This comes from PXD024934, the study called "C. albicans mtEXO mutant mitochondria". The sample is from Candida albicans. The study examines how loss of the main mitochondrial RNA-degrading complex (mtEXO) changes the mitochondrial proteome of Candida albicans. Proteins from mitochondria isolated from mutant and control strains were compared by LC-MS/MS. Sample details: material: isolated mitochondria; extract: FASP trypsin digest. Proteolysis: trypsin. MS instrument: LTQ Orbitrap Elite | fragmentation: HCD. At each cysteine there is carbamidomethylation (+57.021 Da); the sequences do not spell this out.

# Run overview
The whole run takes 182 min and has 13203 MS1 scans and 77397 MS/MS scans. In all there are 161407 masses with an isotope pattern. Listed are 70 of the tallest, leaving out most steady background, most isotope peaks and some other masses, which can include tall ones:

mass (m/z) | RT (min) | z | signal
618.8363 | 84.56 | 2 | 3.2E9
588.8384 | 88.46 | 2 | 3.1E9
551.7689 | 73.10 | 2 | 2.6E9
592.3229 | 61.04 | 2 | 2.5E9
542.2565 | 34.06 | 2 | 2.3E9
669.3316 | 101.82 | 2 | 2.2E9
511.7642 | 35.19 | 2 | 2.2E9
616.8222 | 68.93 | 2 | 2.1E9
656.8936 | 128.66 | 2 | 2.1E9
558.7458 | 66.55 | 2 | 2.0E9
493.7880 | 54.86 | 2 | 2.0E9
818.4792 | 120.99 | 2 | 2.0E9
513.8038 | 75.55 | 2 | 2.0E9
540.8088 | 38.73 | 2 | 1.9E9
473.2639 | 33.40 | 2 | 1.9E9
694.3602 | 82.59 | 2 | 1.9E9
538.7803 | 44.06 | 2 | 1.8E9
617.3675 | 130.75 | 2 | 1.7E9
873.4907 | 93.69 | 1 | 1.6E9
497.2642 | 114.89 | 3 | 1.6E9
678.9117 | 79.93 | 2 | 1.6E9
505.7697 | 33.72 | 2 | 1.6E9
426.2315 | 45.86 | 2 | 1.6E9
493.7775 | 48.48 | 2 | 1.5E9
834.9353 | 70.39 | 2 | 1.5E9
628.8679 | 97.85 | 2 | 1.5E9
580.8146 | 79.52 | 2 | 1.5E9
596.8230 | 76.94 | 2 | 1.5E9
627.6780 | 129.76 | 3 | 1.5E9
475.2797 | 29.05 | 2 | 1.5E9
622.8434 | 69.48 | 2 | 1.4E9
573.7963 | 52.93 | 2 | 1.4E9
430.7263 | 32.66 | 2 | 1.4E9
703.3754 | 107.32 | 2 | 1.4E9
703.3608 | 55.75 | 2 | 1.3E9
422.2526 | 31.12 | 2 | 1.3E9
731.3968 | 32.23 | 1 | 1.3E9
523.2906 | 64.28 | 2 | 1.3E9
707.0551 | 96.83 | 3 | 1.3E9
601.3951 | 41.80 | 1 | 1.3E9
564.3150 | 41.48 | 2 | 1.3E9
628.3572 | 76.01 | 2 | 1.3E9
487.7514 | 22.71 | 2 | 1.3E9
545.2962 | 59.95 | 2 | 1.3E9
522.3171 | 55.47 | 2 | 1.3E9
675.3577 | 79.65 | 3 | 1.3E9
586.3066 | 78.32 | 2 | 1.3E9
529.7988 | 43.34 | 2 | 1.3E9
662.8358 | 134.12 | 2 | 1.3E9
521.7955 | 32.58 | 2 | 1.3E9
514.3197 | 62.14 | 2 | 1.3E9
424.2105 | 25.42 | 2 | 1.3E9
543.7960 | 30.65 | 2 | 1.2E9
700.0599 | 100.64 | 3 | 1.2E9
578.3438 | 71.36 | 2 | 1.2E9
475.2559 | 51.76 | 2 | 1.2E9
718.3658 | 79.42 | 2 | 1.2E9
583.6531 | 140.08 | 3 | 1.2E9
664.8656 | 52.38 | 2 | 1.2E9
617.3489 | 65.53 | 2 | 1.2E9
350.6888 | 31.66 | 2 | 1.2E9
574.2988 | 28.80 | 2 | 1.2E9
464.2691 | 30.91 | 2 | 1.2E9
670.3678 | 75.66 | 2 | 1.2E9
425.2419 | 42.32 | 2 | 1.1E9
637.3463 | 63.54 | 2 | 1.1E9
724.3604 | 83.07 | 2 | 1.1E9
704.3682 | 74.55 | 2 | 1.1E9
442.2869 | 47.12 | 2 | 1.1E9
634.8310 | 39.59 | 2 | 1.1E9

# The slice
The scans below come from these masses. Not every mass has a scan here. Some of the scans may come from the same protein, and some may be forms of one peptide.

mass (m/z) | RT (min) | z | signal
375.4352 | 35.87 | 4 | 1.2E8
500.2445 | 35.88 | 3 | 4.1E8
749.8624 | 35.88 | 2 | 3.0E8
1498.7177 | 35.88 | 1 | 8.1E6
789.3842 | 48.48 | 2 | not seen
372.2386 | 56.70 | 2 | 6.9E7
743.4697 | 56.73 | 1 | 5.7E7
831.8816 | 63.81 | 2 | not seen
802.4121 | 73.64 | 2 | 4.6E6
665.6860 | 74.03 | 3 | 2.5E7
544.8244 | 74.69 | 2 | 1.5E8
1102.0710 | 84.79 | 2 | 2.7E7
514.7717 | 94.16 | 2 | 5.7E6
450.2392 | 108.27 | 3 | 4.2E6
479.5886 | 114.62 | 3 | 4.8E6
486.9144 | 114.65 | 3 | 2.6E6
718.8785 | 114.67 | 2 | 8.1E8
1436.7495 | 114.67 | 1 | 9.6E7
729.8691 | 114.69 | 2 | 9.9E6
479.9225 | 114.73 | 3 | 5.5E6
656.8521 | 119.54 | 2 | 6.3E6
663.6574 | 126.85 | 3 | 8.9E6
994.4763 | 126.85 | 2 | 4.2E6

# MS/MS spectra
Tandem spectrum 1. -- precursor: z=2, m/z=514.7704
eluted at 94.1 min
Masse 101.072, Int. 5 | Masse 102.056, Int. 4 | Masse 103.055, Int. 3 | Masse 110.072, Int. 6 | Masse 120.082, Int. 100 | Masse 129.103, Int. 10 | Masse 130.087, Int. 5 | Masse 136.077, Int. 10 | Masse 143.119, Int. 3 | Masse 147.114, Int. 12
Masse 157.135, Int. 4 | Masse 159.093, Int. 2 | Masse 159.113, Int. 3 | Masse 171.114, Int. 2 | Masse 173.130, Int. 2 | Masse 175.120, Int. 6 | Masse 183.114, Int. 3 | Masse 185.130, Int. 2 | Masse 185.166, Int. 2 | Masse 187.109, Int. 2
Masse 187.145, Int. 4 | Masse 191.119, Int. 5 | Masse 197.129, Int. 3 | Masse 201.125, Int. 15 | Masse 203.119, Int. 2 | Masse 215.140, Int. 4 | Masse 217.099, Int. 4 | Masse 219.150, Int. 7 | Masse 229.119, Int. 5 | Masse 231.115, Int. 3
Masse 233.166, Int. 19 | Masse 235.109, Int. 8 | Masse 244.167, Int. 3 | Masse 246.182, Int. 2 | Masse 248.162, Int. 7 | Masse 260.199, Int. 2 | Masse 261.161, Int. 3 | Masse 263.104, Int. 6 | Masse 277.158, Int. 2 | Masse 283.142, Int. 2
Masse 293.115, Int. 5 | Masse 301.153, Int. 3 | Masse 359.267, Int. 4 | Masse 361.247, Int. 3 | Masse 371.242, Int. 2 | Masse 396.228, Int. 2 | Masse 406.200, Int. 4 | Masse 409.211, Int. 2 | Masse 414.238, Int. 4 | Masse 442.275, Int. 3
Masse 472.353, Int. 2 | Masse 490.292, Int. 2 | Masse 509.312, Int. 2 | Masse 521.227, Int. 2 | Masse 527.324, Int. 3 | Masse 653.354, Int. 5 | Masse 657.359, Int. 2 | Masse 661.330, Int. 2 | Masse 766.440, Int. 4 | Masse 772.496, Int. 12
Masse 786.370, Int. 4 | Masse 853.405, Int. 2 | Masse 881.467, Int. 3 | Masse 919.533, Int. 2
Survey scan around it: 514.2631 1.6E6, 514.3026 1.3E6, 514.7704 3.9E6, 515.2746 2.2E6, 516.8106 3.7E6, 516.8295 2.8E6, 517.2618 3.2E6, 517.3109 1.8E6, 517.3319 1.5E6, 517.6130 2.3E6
Peaks accounted for: 147.114 y1 +K, 248.162 y2 +T, 361.247 y3 +I, 490.292 y4 +E, 653.354 y5 +Y, 766.440 y6 +I, 881.467 y7 +D, 263.104 b2 +FD, 129.103 y1-H2O, 130.087 y1-NH3, 235.109 a2, 187.145 int. IT-CO, 197.129 int. IT-H2O, 201.125 int. DI-CO, 215.140 int. IT, 229.119 int. DI, 277.158 int. IY, 293.115 int. YE, 406.200 int. IYE, 521.227 int. DIYE, 102.056 immonium E, 120.082 immonium F, 136.077 immonium Y
Best hit: FDIYEITK
Certainty: 99%
Could also be: -

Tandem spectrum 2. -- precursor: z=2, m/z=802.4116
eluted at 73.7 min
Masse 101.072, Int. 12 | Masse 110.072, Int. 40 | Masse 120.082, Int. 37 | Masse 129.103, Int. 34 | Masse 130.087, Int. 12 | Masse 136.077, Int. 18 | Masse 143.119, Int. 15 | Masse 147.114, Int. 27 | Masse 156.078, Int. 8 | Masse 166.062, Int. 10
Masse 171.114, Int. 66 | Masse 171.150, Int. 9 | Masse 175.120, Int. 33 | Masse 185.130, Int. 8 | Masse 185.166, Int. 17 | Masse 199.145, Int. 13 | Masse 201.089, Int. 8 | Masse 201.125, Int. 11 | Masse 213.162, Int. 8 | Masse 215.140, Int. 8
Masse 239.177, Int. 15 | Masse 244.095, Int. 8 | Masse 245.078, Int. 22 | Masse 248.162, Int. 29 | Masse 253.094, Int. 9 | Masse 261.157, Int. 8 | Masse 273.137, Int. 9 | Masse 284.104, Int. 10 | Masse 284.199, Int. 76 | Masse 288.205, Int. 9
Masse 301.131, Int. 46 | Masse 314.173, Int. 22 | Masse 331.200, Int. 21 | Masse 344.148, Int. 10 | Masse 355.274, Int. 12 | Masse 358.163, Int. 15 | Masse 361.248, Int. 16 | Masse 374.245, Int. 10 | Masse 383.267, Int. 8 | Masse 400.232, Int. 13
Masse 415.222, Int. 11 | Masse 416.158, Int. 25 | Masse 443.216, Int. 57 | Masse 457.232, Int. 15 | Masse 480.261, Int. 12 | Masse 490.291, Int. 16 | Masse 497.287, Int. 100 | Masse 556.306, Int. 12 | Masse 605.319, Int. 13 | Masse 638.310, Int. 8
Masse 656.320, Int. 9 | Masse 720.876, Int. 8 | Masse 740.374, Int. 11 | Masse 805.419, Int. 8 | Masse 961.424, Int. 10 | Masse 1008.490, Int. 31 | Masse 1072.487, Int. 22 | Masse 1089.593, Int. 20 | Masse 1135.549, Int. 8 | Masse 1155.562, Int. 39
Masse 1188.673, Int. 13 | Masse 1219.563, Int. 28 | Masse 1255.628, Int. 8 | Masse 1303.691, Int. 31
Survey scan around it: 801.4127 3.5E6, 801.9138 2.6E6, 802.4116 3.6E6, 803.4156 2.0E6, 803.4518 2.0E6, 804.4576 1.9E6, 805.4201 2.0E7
Peaks accounted for: 175.120 y1 +R, 288.205 y2 +L, 1089.593 y10, 1188.673 y11 +V, 1303.691 y12 +D, 720.876 y13(2+) +H, 301.131 b2 +YH, 416.158 b3 +D, 273.137 a2, 101.072 immonium Q, 110.072 immonium H, 136.077 immonium Y
Best hit: YHDVSTGQLVSELR
Certainty: 90%
Could also be: -

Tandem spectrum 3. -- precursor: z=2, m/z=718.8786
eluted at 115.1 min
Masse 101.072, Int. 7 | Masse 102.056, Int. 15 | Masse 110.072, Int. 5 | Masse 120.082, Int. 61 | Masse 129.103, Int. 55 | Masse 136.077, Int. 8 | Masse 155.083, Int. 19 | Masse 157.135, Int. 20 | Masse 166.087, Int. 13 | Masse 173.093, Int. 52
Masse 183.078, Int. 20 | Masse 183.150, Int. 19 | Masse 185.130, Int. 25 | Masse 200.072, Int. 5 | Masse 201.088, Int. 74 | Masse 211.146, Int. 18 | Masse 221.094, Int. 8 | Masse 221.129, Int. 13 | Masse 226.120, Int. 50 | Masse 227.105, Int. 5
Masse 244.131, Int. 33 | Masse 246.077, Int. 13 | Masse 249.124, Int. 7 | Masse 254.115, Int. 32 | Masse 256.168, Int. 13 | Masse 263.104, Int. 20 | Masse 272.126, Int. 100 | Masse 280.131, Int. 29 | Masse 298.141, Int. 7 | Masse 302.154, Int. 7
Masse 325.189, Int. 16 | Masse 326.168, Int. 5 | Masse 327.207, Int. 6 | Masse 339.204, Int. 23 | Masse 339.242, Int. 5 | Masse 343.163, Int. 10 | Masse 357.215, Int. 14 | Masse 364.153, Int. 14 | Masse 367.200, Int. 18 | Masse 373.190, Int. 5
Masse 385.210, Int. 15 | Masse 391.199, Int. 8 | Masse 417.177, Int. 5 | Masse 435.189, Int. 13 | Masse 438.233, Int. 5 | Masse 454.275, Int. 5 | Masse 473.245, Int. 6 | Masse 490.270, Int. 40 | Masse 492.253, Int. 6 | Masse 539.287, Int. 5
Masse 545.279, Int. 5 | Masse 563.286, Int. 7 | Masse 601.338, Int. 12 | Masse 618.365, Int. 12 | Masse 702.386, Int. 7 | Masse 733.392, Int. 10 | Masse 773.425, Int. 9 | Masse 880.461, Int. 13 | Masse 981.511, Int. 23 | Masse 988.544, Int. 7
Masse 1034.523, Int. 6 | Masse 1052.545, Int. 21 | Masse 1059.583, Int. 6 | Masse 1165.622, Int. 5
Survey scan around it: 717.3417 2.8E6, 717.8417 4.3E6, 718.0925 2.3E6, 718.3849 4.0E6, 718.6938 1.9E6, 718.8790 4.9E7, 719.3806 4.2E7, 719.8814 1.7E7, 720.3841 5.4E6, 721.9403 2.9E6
Peaks accounted for: 166.087 y1 +F, 280.131 y2 +N, 490.270 y4 +PI, 618.365 y5 +K, 733.392 y6 +D, 367.200 y6(2+), 880.461 y7 +F, 981.511 y8 +T, 1052.545 y9 +A, 1165.622 y10 +L, 201.088 b2 +EA, 272.126 b3 +A, 385.210 b4 +L, 263.104 y2-NH3, 473.245 y4-NH3, 601.338 y5-NH3, 183.078 b2-H2O, 254.115 b3-H2O, 438.233 b5-H2O, 539.287 b6-H2O, 102.056 a1, 173.093 a2, 244.131 a3, 357.215 a4, 157.135 int. AL-CO, 183.150 int. PI-CO, 185.130 int. AL, 211.146 int. PI, 221.129 int. TF-CO, 249.124 int. TF, 256.168 int. AAL, 325.189 int. PIN, 327.207 int. AALA, 339.242 int. KPI, 364.153 int. TFD, 391.199 int. FDK, 435.189 int. ATFD, 120.082 immonium F
Best hit: EAALATFDKPINF
Certainty: 99%
Could also be: -

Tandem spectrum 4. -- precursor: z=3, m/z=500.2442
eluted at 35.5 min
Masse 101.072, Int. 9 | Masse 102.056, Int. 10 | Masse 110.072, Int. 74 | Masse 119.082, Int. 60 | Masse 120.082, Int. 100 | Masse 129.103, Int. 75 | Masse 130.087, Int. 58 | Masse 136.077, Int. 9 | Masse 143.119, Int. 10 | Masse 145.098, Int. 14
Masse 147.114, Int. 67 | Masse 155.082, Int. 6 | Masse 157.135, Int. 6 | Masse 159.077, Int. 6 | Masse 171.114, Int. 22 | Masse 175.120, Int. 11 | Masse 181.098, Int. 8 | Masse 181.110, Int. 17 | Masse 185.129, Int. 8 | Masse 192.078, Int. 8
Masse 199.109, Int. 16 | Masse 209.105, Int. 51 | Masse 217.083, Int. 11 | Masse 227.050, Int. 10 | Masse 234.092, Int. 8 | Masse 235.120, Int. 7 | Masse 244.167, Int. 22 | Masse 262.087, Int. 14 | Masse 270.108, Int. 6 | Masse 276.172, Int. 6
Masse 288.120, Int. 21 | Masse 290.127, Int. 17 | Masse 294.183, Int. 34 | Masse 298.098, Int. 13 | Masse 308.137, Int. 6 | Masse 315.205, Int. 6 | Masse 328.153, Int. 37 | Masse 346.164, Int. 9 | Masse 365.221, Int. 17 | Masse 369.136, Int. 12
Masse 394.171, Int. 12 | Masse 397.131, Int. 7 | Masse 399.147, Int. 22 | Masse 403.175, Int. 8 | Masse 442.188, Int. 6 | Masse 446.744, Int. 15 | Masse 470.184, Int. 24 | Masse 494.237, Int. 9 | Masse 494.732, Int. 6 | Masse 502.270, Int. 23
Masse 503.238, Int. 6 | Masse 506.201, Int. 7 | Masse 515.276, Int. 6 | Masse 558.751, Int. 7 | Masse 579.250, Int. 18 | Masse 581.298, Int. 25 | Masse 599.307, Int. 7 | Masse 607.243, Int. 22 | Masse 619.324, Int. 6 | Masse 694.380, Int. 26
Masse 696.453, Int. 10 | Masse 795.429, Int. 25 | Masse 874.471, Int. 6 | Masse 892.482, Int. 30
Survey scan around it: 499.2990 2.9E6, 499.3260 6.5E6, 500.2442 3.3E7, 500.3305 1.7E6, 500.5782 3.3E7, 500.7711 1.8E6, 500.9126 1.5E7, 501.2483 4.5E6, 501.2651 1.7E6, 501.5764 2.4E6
Peaks accounted for: 147.114 y1 +K, 294.183 y2 +F, 365.221 y3 +A, 581.298 y5 +SE, 694.380 y6 +L, 795.429 y7 +T, 892.482 y8 +P, 446.744 y8(2+), 515.276 y9(2+) +H, 619.324 y11(2+) +HA, 262.087 b2 +TC, 399.147 b3 +H, 470.184 b4 +A, 607.243 b5 +H, 403.175 b7(2+) +PT, 503.238 b9(2+) +LS, 129.103 y1-H2O, 130.087 y1-NH3, 276.172 y2-H2O, 874.471 y8-H2O, 394.171 b7-H2O(2+), 558.751 b10-H2O(2+), 234.092 a2, 442.188 a4, 579.250 a5, 494.237 precursor-H2O(3+), 171.114 int. PT-CO, 181.098 int. PT-H2O, 181.110 int. HA-CO, 199.109 int. PT, 209.105 int. HA, 217.083 int. SE, 235.120 int. HP, 270.108 int. SEA-H2O, 288.120 int. SEA, 298.098 int. CH, 346.164 int. HAH, 369.136 int. CHA, 599.307 int. PTLSEA, 102.056 immonium E, 110.072 immonium H, 120.082 immonium F
Best hit: TCHAHPTLSEAFK
Certainty: 99%
Could also be: -

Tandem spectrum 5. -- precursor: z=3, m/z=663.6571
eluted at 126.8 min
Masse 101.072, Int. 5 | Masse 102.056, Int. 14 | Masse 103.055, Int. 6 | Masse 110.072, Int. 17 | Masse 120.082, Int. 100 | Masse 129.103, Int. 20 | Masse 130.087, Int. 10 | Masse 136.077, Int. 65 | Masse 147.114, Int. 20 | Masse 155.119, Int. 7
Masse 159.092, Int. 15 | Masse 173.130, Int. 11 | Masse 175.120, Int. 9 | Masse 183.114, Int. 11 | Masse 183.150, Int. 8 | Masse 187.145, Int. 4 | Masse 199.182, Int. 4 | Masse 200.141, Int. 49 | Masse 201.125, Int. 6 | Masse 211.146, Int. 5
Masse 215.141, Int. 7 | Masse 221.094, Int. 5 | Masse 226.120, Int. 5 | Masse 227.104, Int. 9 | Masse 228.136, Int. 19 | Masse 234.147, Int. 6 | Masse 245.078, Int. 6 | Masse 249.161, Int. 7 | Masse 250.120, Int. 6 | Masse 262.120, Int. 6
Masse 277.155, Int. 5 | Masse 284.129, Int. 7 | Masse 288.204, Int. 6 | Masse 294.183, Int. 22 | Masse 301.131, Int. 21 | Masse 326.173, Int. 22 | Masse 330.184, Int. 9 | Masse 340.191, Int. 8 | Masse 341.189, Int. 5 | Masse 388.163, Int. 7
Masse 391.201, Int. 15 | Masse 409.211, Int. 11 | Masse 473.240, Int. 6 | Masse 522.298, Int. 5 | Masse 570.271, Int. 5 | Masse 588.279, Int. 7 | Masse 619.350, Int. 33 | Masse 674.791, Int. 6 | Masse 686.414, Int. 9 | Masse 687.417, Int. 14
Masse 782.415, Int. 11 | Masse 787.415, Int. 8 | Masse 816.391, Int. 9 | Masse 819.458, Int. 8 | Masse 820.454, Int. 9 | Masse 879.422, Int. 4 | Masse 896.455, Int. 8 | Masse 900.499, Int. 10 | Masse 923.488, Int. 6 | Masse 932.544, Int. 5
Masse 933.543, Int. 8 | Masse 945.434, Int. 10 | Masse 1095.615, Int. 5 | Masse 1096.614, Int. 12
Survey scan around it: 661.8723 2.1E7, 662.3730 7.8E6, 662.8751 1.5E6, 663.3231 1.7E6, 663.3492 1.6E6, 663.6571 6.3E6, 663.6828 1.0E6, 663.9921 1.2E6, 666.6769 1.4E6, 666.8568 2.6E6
Peaks accounted for: 147.114 y1 +K, 294.183 y2 +F, 409.211 y3 +D, 522.298 y4 +L, 619.350 y5 +P, 782.415 y6 +Y, 896.455 y7 +N, 301.131 b2 +YH, 388.163 b3 +S, 588.279 b5 +LS, 816.391 b7 +LD, 945.434 b8 +E, 129.103 y1-H2O, 130.087 y1-NH3, 277.155 y2-NH3, 391.201 y3-H2O, 879.422 y7-NH3, 570.271 b5-H2O, 173.130 int. SL-CO, 183.114 int. SL-H2O, 183.150 int. PL-CO, 201.125 int. SL, 211.146 int. PL, 245.078 int. DE, 262.120 int. FN, 326.173 int. PLD, 473.240 int. PLDF, 102.056 immonium E, 110.072 immonium H, 120.082 immonium F, 136.077 immonium Y
Best hit: YHSLSLDEFNYPLDFK isolated at M+1
Certainty: 99%
Could also be: -

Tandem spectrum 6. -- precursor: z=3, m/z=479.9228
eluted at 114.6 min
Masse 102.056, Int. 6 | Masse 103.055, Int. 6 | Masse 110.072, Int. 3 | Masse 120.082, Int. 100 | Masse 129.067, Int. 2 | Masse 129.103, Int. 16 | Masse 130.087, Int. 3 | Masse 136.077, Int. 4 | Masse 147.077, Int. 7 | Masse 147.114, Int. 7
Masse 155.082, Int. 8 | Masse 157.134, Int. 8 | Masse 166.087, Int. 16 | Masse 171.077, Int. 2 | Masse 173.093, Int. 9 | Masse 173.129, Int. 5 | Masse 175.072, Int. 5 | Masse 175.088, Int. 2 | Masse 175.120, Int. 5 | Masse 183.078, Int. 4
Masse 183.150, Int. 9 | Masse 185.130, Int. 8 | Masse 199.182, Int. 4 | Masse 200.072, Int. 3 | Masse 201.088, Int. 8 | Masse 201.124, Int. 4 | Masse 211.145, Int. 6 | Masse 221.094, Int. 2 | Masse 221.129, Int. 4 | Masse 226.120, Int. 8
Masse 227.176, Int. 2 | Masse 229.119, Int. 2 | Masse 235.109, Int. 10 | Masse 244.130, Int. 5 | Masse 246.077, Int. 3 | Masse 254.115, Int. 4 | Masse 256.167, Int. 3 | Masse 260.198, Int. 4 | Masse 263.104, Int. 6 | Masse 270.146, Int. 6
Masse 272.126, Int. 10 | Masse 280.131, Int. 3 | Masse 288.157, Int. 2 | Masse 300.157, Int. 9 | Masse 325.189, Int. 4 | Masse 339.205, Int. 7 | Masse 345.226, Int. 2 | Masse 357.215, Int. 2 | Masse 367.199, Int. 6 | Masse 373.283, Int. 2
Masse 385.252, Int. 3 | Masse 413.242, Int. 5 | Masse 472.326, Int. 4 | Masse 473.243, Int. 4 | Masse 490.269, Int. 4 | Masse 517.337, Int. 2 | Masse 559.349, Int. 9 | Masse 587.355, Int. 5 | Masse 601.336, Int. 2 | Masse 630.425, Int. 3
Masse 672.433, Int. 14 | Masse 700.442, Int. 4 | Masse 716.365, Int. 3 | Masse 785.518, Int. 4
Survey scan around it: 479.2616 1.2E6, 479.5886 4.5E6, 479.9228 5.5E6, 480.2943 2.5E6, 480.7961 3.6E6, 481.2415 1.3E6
Peaks accounted for: 166.087 y1 +F, 280.131 y2 +N, 490.269 y4 +PI, 367.199 y6(2+) +DK, 201.088 b2 +EA, 272.126 b3 +A, 263.104 y2-NH3, 473.243 y4-NH3, 601.336 y5-NH3, 716.365 y6-NH3, 183.078 b2-H2O, 254.115 b3-H2O, 102.056 a1, 173.093 a2, 244.130 a3, 157.134 int. AL-CO, 183.150 int. PI-CO, 185.130 int. AL, 211.145 int. PI, 256.167 int. AAL, 325.189 int. PIN, 357.215 int. ALAT, 120.082 immonium F
Best hit: EAALATFDKPINF isolated at M+1
Certainty: 99%
Could also be: -

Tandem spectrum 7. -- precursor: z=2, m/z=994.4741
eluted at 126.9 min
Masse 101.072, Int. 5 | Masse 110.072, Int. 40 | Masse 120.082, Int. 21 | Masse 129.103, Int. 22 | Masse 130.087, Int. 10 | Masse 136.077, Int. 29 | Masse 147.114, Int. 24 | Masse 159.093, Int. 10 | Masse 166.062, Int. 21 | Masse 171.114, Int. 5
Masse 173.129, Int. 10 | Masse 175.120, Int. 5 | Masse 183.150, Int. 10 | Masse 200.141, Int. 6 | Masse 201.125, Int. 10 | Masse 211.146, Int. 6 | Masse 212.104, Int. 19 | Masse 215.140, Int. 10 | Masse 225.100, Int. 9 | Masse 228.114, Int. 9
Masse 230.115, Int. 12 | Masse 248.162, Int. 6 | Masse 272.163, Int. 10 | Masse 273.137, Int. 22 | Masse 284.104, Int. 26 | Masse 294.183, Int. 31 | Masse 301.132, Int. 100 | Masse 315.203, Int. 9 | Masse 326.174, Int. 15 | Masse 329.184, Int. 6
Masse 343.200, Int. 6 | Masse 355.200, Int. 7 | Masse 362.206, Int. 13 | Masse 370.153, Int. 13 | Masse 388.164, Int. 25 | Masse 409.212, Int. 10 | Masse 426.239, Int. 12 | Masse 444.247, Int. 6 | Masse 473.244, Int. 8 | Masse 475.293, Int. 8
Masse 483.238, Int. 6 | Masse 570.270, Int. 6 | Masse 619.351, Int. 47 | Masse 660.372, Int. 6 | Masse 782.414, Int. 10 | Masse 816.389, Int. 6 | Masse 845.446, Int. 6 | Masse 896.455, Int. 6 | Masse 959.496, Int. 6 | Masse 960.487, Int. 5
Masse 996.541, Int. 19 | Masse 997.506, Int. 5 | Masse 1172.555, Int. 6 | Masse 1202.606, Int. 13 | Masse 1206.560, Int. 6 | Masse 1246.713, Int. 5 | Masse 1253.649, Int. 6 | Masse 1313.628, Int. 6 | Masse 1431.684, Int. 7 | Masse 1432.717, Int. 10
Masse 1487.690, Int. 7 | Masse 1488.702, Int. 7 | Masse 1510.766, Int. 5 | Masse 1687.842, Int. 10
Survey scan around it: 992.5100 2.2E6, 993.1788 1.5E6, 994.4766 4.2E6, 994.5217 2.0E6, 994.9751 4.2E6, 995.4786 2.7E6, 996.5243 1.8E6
Peaks accounted for: 147.114 y1 +K, 294.183 y2 +F, 409.212 y3 +D, 619.351 y5 +PL, 782.414 y6 +Y, 896.455 y7 +N, 1172.555 y9 +EF, 1487.690 y12 +SLD, 1687.842 y14 +SL, 301.132 b2 +YH, 388.164 b3 +S, 816.389 b7, 1206.560 b10 +EFN, 129.103 y1-H2O, 130.087 y1-NH3, 370.153 b3-H2O, 483.238 b4-H2O, 570.270 b5-H2O, 273.137 a2, 173.129 int. SL-CO, 183.150 int. PL-CO, 201.125 int. SL, 211.146 int. PL, 225.100 int. HS, 326.174 int. PLD, 473.244 int. PLDF, 110.072 immonium H, 120.082 immonium F, 136.077 immonium Y, 1488.702 y12 iso1
Best hit: YHSLSLDEFNYPLDFK
Certainty: 90%
Could also be: -
Probably mixed in: ATGLTLTQGWNNANALNTK (2+), giving 230.115 b3, 248.162 y2, 343.200 b4, 362.206 y3, 444.247 b5, 475.293 y4, 660.372 y6, 959.496 y9, 1202.606 y11

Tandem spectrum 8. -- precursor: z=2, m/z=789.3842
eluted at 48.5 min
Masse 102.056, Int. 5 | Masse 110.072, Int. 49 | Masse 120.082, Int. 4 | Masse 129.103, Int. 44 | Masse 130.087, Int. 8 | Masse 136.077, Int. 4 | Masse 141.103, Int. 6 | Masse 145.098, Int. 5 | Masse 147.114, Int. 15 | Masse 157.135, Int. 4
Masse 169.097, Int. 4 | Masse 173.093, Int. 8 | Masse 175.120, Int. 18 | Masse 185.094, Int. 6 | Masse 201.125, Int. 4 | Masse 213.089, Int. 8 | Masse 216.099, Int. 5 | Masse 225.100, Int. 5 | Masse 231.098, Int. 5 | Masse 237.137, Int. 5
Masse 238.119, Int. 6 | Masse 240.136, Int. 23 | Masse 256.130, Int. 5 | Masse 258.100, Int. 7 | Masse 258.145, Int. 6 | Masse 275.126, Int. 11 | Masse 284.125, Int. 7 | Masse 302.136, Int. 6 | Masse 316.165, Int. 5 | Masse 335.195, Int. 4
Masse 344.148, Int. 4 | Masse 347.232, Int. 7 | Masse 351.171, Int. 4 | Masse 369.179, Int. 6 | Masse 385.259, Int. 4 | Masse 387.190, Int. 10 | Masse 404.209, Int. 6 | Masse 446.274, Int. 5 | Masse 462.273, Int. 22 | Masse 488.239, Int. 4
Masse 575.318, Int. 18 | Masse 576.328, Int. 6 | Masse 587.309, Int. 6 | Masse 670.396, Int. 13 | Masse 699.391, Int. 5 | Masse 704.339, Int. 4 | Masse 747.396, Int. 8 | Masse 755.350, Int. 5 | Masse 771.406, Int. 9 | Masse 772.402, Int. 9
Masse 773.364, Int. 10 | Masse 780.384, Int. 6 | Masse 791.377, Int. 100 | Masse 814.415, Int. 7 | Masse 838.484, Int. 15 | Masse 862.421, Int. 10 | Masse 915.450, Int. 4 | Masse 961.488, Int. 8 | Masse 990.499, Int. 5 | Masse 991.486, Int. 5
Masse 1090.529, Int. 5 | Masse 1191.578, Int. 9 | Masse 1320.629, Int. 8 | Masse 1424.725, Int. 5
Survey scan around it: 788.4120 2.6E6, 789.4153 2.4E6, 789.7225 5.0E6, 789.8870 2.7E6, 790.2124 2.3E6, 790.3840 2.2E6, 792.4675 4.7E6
Peaks accounted for: 147.114 y1 +K, 347.232 y3 +SI, 747.396 y7, 862.421 y8 +D, 961.488 y9 +V, 1090.529 y10 +E, 1191.578 y11 +T, 1320.629 y12 +E, 258.145 b2 +EK, 387.190 b3 +E, 488.239 b4 +T, 129.103 y1-H2O, 130.087 y1-NH3, 240.136 b2-H2O, 369.179 b3-H2O, 102.056 a1, 780.384 precursor-H2O(2+), 344.148 int. EVD
Best hit: EKETEVDGDIDSIK
Certainty: 99%
Could also be: -

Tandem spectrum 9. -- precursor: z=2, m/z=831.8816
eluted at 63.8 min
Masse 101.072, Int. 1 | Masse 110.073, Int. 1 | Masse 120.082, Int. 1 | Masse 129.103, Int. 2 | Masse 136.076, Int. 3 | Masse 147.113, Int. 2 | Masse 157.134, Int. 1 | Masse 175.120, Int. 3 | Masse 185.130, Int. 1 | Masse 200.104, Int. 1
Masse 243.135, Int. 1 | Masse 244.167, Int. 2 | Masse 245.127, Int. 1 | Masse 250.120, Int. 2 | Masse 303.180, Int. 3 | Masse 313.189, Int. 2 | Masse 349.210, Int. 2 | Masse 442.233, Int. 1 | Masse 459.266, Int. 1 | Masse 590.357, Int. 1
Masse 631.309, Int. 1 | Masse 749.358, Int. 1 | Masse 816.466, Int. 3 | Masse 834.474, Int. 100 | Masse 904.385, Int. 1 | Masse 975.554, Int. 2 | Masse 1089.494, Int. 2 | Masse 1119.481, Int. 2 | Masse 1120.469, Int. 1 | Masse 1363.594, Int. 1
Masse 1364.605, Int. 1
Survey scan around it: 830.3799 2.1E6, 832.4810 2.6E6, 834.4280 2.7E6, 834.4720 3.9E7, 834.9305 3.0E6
Peaks accounted for: 147.113 y1 +K, 244.167 y2 +P, 631.309 y6, 129.103 y1-H2O, 250.120 a2, 101.072 immonium Q, 120.082 immonium F, 136.076 immonium Y
Best hit: NYSQFEYVGSENPK isolated at M+1
Certainty: 60%
Could also be: other (prob. 40%)

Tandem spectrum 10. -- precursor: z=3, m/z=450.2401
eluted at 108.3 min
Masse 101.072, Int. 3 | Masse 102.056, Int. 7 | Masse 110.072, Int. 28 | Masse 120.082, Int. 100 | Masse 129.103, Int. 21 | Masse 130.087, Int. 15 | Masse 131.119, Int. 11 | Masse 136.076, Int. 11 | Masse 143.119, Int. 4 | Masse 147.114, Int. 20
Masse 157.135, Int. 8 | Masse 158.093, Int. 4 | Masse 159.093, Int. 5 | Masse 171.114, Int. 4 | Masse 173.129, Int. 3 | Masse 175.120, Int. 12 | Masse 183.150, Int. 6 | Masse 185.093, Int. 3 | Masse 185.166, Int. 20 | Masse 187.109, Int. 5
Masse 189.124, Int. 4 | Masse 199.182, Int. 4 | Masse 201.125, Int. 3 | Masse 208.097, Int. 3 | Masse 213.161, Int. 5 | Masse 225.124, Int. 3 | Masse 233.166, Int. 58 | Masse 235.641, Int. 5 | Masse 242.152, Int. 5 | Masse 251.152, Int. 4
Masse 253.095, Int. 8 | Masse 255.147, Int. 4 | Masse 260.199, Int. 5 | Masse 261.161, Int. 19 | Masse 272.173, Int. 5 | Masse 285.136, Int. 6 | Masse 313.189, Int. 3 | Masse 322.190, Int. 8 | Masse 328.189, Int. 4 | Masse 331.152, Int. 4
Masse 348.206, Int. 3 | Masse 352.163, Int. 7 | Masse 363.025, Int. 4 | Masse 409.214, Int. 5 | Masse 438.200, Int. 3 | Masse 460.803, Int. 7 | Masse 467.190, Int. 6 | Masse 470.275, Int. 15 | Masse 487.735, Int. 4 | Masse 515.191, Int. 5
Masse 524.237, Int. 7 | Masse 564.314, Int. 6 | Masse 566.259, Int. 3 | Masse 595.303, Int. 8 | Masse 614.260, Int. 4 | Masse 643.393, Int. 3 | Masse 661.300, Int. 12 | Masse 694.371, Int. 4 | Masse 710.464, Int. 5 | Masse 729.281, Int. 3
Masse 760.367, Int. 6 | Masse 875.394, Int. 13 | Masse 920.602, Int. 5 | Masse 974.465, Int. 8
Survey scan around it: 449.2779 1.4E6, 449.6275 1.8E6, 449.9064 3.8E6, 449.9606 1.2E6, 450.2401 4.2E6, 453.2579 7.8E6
Peaks accounted for: 147.114 y1 +K, 409.214 y3 +FD, 524.237 y4 +D, 661.300 y5 +H, 331.152 y5(2+), 760.367 y6 +V, 875.394 y7 +D, 438.200 y7(2+), 974.465 y8 +V, 487.735 y8(2+), 261.161 b2 +LF, 129.103 y1-H2O, 130.087 y1-NH3, 233.166 a2, 185.166 int. LV-CO, 213.161 int. LV, 253.095 int. HD, 328.189 int. LVD, 352.163 int. DVH, 467.190 int. DVHD, 515.191 int. HDFD, 110.072 immonium H, 120.082 immonium F
Best hit: LFLVDVHDFDK isolated at M+1
Certainty: 99%
Could also be: -

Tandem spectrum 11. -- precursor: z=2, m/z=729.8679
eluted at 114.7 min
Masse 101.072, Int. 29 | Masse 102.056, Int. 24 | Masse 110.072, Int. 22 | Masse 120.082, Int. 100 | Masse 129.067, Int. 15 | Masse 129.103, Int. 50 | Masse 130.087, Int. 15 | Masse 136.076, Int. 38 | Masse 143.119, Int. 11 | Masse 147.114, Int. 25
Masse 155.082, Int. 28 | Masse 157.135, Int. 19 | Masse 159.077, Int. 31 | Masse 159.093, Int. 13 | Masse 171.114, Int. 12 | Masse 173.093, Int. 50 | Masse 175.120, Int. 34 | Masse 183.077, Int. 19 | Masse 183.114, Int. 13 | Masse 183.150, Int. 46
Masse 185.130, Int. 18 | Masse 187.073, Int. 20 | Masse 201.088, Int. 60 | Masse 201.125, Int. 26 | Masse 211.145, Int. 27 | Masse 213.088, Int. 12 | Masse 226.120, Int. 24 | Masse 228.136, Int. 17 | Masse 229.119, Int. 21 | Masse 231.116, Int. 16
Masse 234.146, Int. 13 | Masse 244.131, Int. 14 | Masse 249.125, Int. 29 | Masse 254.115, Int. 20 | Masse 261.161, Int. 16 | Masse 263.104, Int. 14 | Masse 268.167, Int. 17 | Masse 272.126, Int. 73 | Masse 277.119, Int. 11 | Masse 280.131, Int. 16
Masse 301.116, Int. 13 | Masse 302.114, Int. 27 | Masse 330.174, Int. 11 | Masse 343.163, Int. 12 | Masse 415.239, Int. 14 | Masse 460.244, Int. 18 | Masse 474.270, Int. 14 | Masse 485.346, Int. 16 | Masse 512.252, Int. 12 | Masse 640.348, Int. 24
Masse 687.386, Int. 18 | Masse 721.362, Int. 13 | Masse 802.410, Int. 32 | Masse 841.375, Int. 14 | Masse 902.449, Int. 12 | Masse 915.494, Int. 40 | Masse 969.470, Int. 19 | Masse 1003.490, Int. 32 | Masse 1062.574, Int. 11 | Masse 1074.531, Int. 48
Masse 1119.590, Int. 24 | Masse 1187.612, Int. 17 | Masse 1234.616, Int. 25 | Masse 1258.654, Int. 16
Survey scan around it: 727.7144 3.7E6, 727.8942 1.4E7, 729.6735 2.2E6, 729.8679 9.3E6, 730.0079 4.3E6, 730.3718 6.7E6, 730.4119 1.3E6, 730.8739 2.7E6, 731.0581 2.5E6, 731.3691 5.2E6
Compared with scan 3, the neutral mass is about 21.98 Da heavier. The peaks in common include that scan's b2, b3 and y2. Moved by the same mass: that scan's y7 to 902.449, y8 to 1003.490, y9 to 1074.531, y10 to 1187.612.
Peaks accounted for: 280.131 y2 +NF, 902.449 y7, 1003.490 y8 +T, 1074.531 y9 +A, 1187.612 y10 +L, 1258.654 y11 +A, 201.088 b2 +EA, 272.126 b3 +A, 841.375 b8, 969.470 b9 +K, 263.104 y2-NH3, 183.077 b2-H2O, 254.115 b3-H2O, 102.056 a1, 173.093 a2, 244.131 a3, 721.362 precursor-NH3(2+), 120.082 immonium F
Best hit: EAALATFDKPINF with a sodium ion in place of a proton (+21.982 Da); the site is not settled
Certainty: 90%
Could also be: -

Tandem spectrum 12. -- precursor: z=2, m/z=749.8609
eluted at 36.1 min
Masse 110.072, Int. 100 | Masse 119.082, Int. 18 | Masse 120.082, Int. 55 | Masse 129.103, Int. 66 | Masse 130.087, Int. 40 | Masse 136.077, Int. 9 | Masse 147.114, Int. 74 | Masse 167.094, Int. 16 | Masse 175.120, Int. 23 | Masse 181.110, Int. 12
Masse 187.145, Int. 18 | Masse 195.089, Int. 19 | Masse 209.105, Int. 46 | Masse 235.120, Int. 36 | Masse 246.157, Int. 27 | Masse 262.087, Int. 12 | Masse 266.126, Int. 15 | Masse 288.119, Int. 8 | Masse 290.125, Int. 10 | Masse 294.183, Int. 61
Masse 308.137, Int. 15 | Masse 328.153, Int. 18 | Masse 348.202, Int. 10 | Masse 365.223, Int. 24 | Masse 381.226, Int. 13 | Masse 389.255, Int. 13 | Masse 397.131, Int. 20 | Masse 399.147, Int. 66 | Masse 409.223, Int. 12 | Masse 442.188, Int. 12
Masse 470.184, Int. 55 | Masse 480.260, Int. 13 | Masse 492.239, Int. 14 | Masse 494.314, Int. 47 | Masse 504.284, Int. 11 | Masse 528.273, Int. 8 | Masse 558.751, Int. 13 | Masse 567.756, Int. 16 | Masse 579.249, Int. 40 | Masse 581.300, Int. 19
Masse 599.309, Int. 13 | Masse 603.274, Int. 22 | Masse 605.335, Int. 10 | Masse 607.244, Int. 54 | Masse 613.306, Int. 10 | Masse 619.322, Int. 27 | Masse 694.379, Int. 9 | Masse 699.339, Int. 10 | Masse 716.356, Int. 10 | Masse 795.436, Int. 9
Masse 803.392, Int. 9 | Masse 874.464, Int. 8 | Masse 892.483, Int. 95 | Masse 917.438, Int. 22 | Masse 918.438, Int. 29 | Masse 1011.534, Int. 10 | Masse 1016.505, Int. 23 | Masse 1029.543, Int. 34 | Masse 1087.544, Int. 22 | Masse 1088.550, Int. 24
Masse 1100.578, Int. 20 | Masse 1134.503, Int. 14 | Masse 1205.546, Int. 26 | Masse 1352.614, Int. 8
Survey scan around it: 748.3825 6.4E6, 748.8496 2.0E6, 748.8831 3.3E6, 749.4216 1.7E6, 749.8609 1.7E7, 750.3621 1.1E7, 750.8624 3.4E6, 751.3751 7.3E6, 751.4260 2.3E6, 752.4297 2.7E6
Same neutral mass as scan 4, in a different charge state. Shared peaks include that scan's y1, y2, y3, y5, y6, y7, y8 and y11(2+).
Peaks accounted for: 147.114 y1 +K, 294.183 y2 +F, 365.223 y3 +A, 581.300 y5 +SE, 694.379 y6 +L, 795.436 y7 +T, 892.483 y8 +P, 1029.543 y9 +H, 1100.578 y10 +A, 619.322 y11(2+) +H, 699.339 y12(2+) +C, 262.087 b2 +TC, 399.147 b3 +H, 470.184 b4 +A, 607.244 b5 +H, 918.438 b8 +PTL, 1134.503 b10 +SE, 567.756 b10(2+), 1205.546 b11 +A, 603.274 b11(2+), 1352.614 b12 +F, 129.103 y1-H2O, 130.087 y1-NH3, 874.464 y8-H2O, 1011.534 y9-H2O, 558.751 b10-H2O(2+), 442.188 a4, 579.249 a5, 181.110 int. HA-CO, 209.105 int. HA, 235.120 int. HP, 288.119 int. SEA, 528.273 int. PTLSE, 599.309 int. PTLSEA, 110.072 immonium H, 120.082 immonium F
Best hit: TCHAHPTLSEAFK
Certainty: 99%
Could also be: -
Probably mixed in: TIGHAVNSPDDTIR (2+), giving 175.120 y1, 389.255 y3, 409.223 b4, 480.260 b5, 504.284 y4, 716.356 y6, 803.392 y7, 917.438 y8, 1016.505 y9, 1087.544 y10

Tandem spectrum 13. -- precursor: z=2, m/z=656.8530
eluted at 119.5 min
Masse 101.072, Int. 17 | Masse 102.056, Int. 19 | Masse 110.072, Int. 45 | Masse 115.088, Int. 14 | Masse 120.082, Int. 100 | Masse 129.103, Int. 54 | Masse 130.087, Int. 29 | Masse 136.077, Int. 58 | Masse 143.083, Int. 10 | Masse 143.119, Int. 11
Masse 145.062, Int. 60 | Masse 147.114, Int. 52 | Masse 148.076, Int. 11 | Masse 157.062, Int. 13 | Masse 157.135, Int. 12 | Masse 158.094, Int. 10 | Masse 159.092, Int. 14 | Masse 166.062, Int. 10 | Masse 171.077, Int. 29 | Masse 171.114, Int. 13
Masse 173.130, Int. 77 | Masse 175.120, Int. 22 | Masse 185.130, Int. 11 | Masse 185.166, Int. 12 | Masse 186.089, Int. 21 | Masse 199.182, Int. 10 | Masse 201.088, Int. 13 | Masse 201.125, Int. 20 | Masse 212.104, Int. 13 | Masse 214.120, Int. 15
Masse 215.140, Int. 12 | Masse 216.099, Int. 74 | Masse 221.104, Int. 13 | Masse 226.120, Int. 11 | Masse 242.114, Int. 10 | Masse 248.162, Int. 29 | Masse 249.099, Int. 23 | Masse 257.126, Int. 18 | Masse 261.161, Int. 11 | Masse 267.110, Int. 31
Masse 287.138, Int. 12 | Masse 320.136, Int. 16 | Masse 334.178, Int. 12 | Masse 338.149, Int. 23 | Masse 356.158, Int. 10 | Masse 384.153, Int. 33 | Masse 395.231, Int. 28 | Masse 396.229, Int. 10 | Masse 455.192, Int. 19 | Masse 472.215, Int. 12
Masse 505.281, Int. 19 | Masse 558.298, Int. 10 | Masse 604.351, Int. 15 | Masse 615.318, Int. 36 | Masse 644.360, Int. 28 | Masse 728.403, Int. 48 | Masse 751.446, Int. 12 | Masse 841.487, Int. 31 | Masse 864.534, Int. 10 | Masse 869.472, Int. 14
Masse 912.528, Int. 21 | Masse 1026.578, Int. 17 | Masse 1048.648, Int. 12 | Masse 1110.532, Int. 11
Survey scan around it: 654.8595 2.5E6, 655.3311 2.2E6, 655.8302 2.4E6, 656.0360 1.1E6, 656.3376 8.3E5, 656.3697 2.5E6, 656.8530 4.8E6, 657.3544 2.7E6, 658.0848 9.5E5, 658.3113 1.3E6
Peaks accounted for: 147.114 y1 +K, 248.162 y2 +T, 395.231 y3 +F, 558.298 y4 +Y, 615.318 y5 +G, 728.403 y6 +L, 841.487 y7 +I, 912.528 y8 +A, 1026.578 y9 +N, 145.062 b2 +SG, 216.099 b3 +A, 287.138 b4 +A, 472.215 b6 +NA, 129.103 y1-H2O, 130.087 y1-NH3, 384.153 b5-NH3, 455.192 b6-NH3, 115.088 int. AA-CO, 143.083 int. AA, 143.119 int. LG-CO, 157.135 int. AI-CO, 158.094 int. AN-CO, 171.114 int. LG, 185.130 int. AI, 186.089 int. AN, 257.126 int. AAN, 334.178 int. LGY, 120.082 immonium F, 136.077 immonium Y
Best hit: SGAANAILGYFTK
Certainty: 99%
Could also be: -

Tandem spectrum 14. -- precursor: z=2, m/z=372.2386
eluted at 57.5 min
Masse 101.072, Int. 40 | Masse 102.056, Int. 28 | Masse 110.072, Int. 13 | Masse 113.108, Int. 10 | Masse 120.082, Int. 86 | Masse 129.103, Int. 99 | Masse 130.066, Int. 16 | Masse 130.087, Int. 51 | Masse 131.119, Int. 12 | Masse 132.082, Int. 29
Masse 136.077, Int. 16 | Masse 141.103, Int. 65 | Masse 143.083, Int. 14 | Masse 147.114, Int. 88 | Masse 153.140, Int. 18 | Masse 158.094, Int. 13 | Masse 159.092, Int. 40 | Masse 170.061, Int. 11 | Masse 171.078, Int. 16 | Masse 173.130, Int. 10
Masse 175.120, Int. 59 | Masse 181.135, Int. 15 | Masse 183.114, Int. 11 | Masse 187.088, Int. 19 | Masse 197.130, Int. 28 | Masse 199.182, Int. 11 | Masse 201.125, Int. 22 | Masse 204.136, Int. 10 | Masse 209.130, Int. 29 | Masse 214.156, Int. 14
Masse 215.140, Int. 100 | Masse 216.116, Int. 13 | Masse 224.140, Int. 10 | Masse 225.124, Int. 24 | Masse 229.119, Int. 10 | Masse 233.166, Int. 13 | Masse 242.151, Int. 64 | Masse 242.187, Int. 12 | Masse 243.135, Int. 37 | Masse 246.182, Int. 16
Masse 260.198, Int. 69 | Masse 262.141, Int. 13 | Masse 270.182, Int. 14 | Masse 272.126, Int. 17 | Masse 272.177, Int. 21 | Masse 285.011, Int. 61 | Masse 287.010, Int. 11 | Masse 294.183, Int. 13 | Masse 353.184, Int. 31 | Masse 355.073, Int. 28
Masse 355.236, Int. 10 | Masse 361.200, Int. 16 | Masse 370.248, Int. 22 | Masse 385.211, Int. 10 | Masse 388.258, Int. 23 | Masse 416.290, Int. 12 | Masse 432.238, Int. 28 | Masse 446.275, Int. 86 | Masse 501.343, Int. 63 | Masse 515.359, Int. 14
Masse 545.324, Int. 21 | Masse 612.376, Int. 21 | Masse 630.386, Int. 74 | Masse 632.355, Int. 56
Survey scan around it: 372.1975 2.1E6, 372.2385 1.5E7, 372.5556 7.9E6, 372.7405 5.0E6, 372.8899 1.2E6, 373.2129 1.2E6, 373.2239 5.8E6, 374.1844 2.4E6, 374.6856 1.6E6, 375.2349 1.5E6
Peaks accounted for: 147.114 y1 +K, 246.182 y2 +V, 416.290 y4 +GL, 515.359 y5 +V, 630.386 y6 +D, 229.119 b2 +LD, 385.211 b4 +VG, 129.103 y1-H2O, 130.087 y1-NH3, 612.376 y6-H2O, 201.125 a2
Best hit: LDVGLVK
Certainty: 90%
Could also be: -

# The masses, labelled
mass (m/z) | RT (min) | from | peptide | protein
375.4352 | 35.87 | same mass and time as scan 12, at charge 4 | TCHAHPTLSEAFK | LPD1
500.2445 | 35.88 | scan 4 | TCHAHPTLSEAFK | LPD1
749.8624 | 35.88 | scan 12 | TCHAHPTLSEAFK | LPD1
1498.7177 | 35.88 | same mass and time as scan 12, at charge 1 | TCHAHPTLSEAFK | LPD1
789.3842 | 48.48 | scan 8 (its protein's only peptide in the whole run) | EKETEVDGDIDSIK | Thioredoxin-like fold domain-containing protein (A0A1D8PLE6) (rests on one peptide)
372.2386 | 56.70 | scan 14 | LDVGLVK | MET10
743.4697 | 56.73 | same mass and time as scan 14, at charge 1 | LDVGLVK | MET10
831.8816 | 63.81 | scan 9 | NYSQFEYVGSENPK isolated at M+1 (uncertain) | MET10, if the peptide is right
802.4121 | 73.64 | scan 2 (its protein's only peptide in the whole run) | YHDVSTGQLVSELR | U three protein 7 (Q5APD0) (rests on one peptide)
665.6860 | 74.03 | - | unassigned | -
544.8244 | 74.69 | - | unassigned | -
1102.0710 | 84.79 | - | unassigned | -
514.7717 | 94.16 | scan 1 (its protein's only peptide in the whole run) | FDIYEITK | SWI6 (rests on one peptide)
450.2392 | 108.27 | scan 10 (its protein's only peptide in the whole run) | LFLVDVHDFDK isolated at M+1 | SWI6 (rests on one peptide)
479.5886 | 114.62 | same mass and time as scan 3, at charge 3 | EAALATFDKPINF | LPD1
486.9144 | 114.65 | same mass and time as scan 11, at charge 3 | EAALATFDKPINF, carrying a sodium ion in place of a proton (+21.982 Da) at an undetermined site | LPD1
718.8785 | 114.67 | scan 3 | EAALATFDKPINF | LPD1
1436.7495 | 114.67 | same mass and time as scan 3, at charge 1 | EAALATFDKPINF | LPD1
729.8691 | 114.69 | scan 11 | EAALATFDKPINF with a sodium ion in place of a proton (+21.982 Da); the site is not settled | LPD1
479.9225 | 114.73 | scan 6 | EAALATFDKPINF isolated at M+1 | LPD1
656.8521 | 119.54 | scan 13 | SGAANAILGYFTK | MET10
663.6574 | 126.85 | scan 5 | YHSLSLDEFNYPLDFK isolated at M+1 | MET10
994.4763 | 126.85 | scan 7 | YHSLSLDEFNYPLDFK | MET10

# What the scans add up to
- Scans 1 and 10: 2 peptides of Transcriptional regulator (SWI6, A0A1D8PED2). These scans cover residues 168-175 and 177-187 of its 729 residues.
- Scans 3, 4, 6, 11 and 12: 2 peptides of Dihydrolipoyl dehydrogenase (LPD1, Q59RQ6). These scans cover residues 466-491 of its 491 residues.
- Scans 5, 7, 13 and 14: 3 peptides of assimilatory sulfite reductase (NADPH) (MET10, A0A1D8PIF6). These scans cover residues 105-117, 303-309 and 355-370 of its 1094 residues. Scan 9 may belong here too.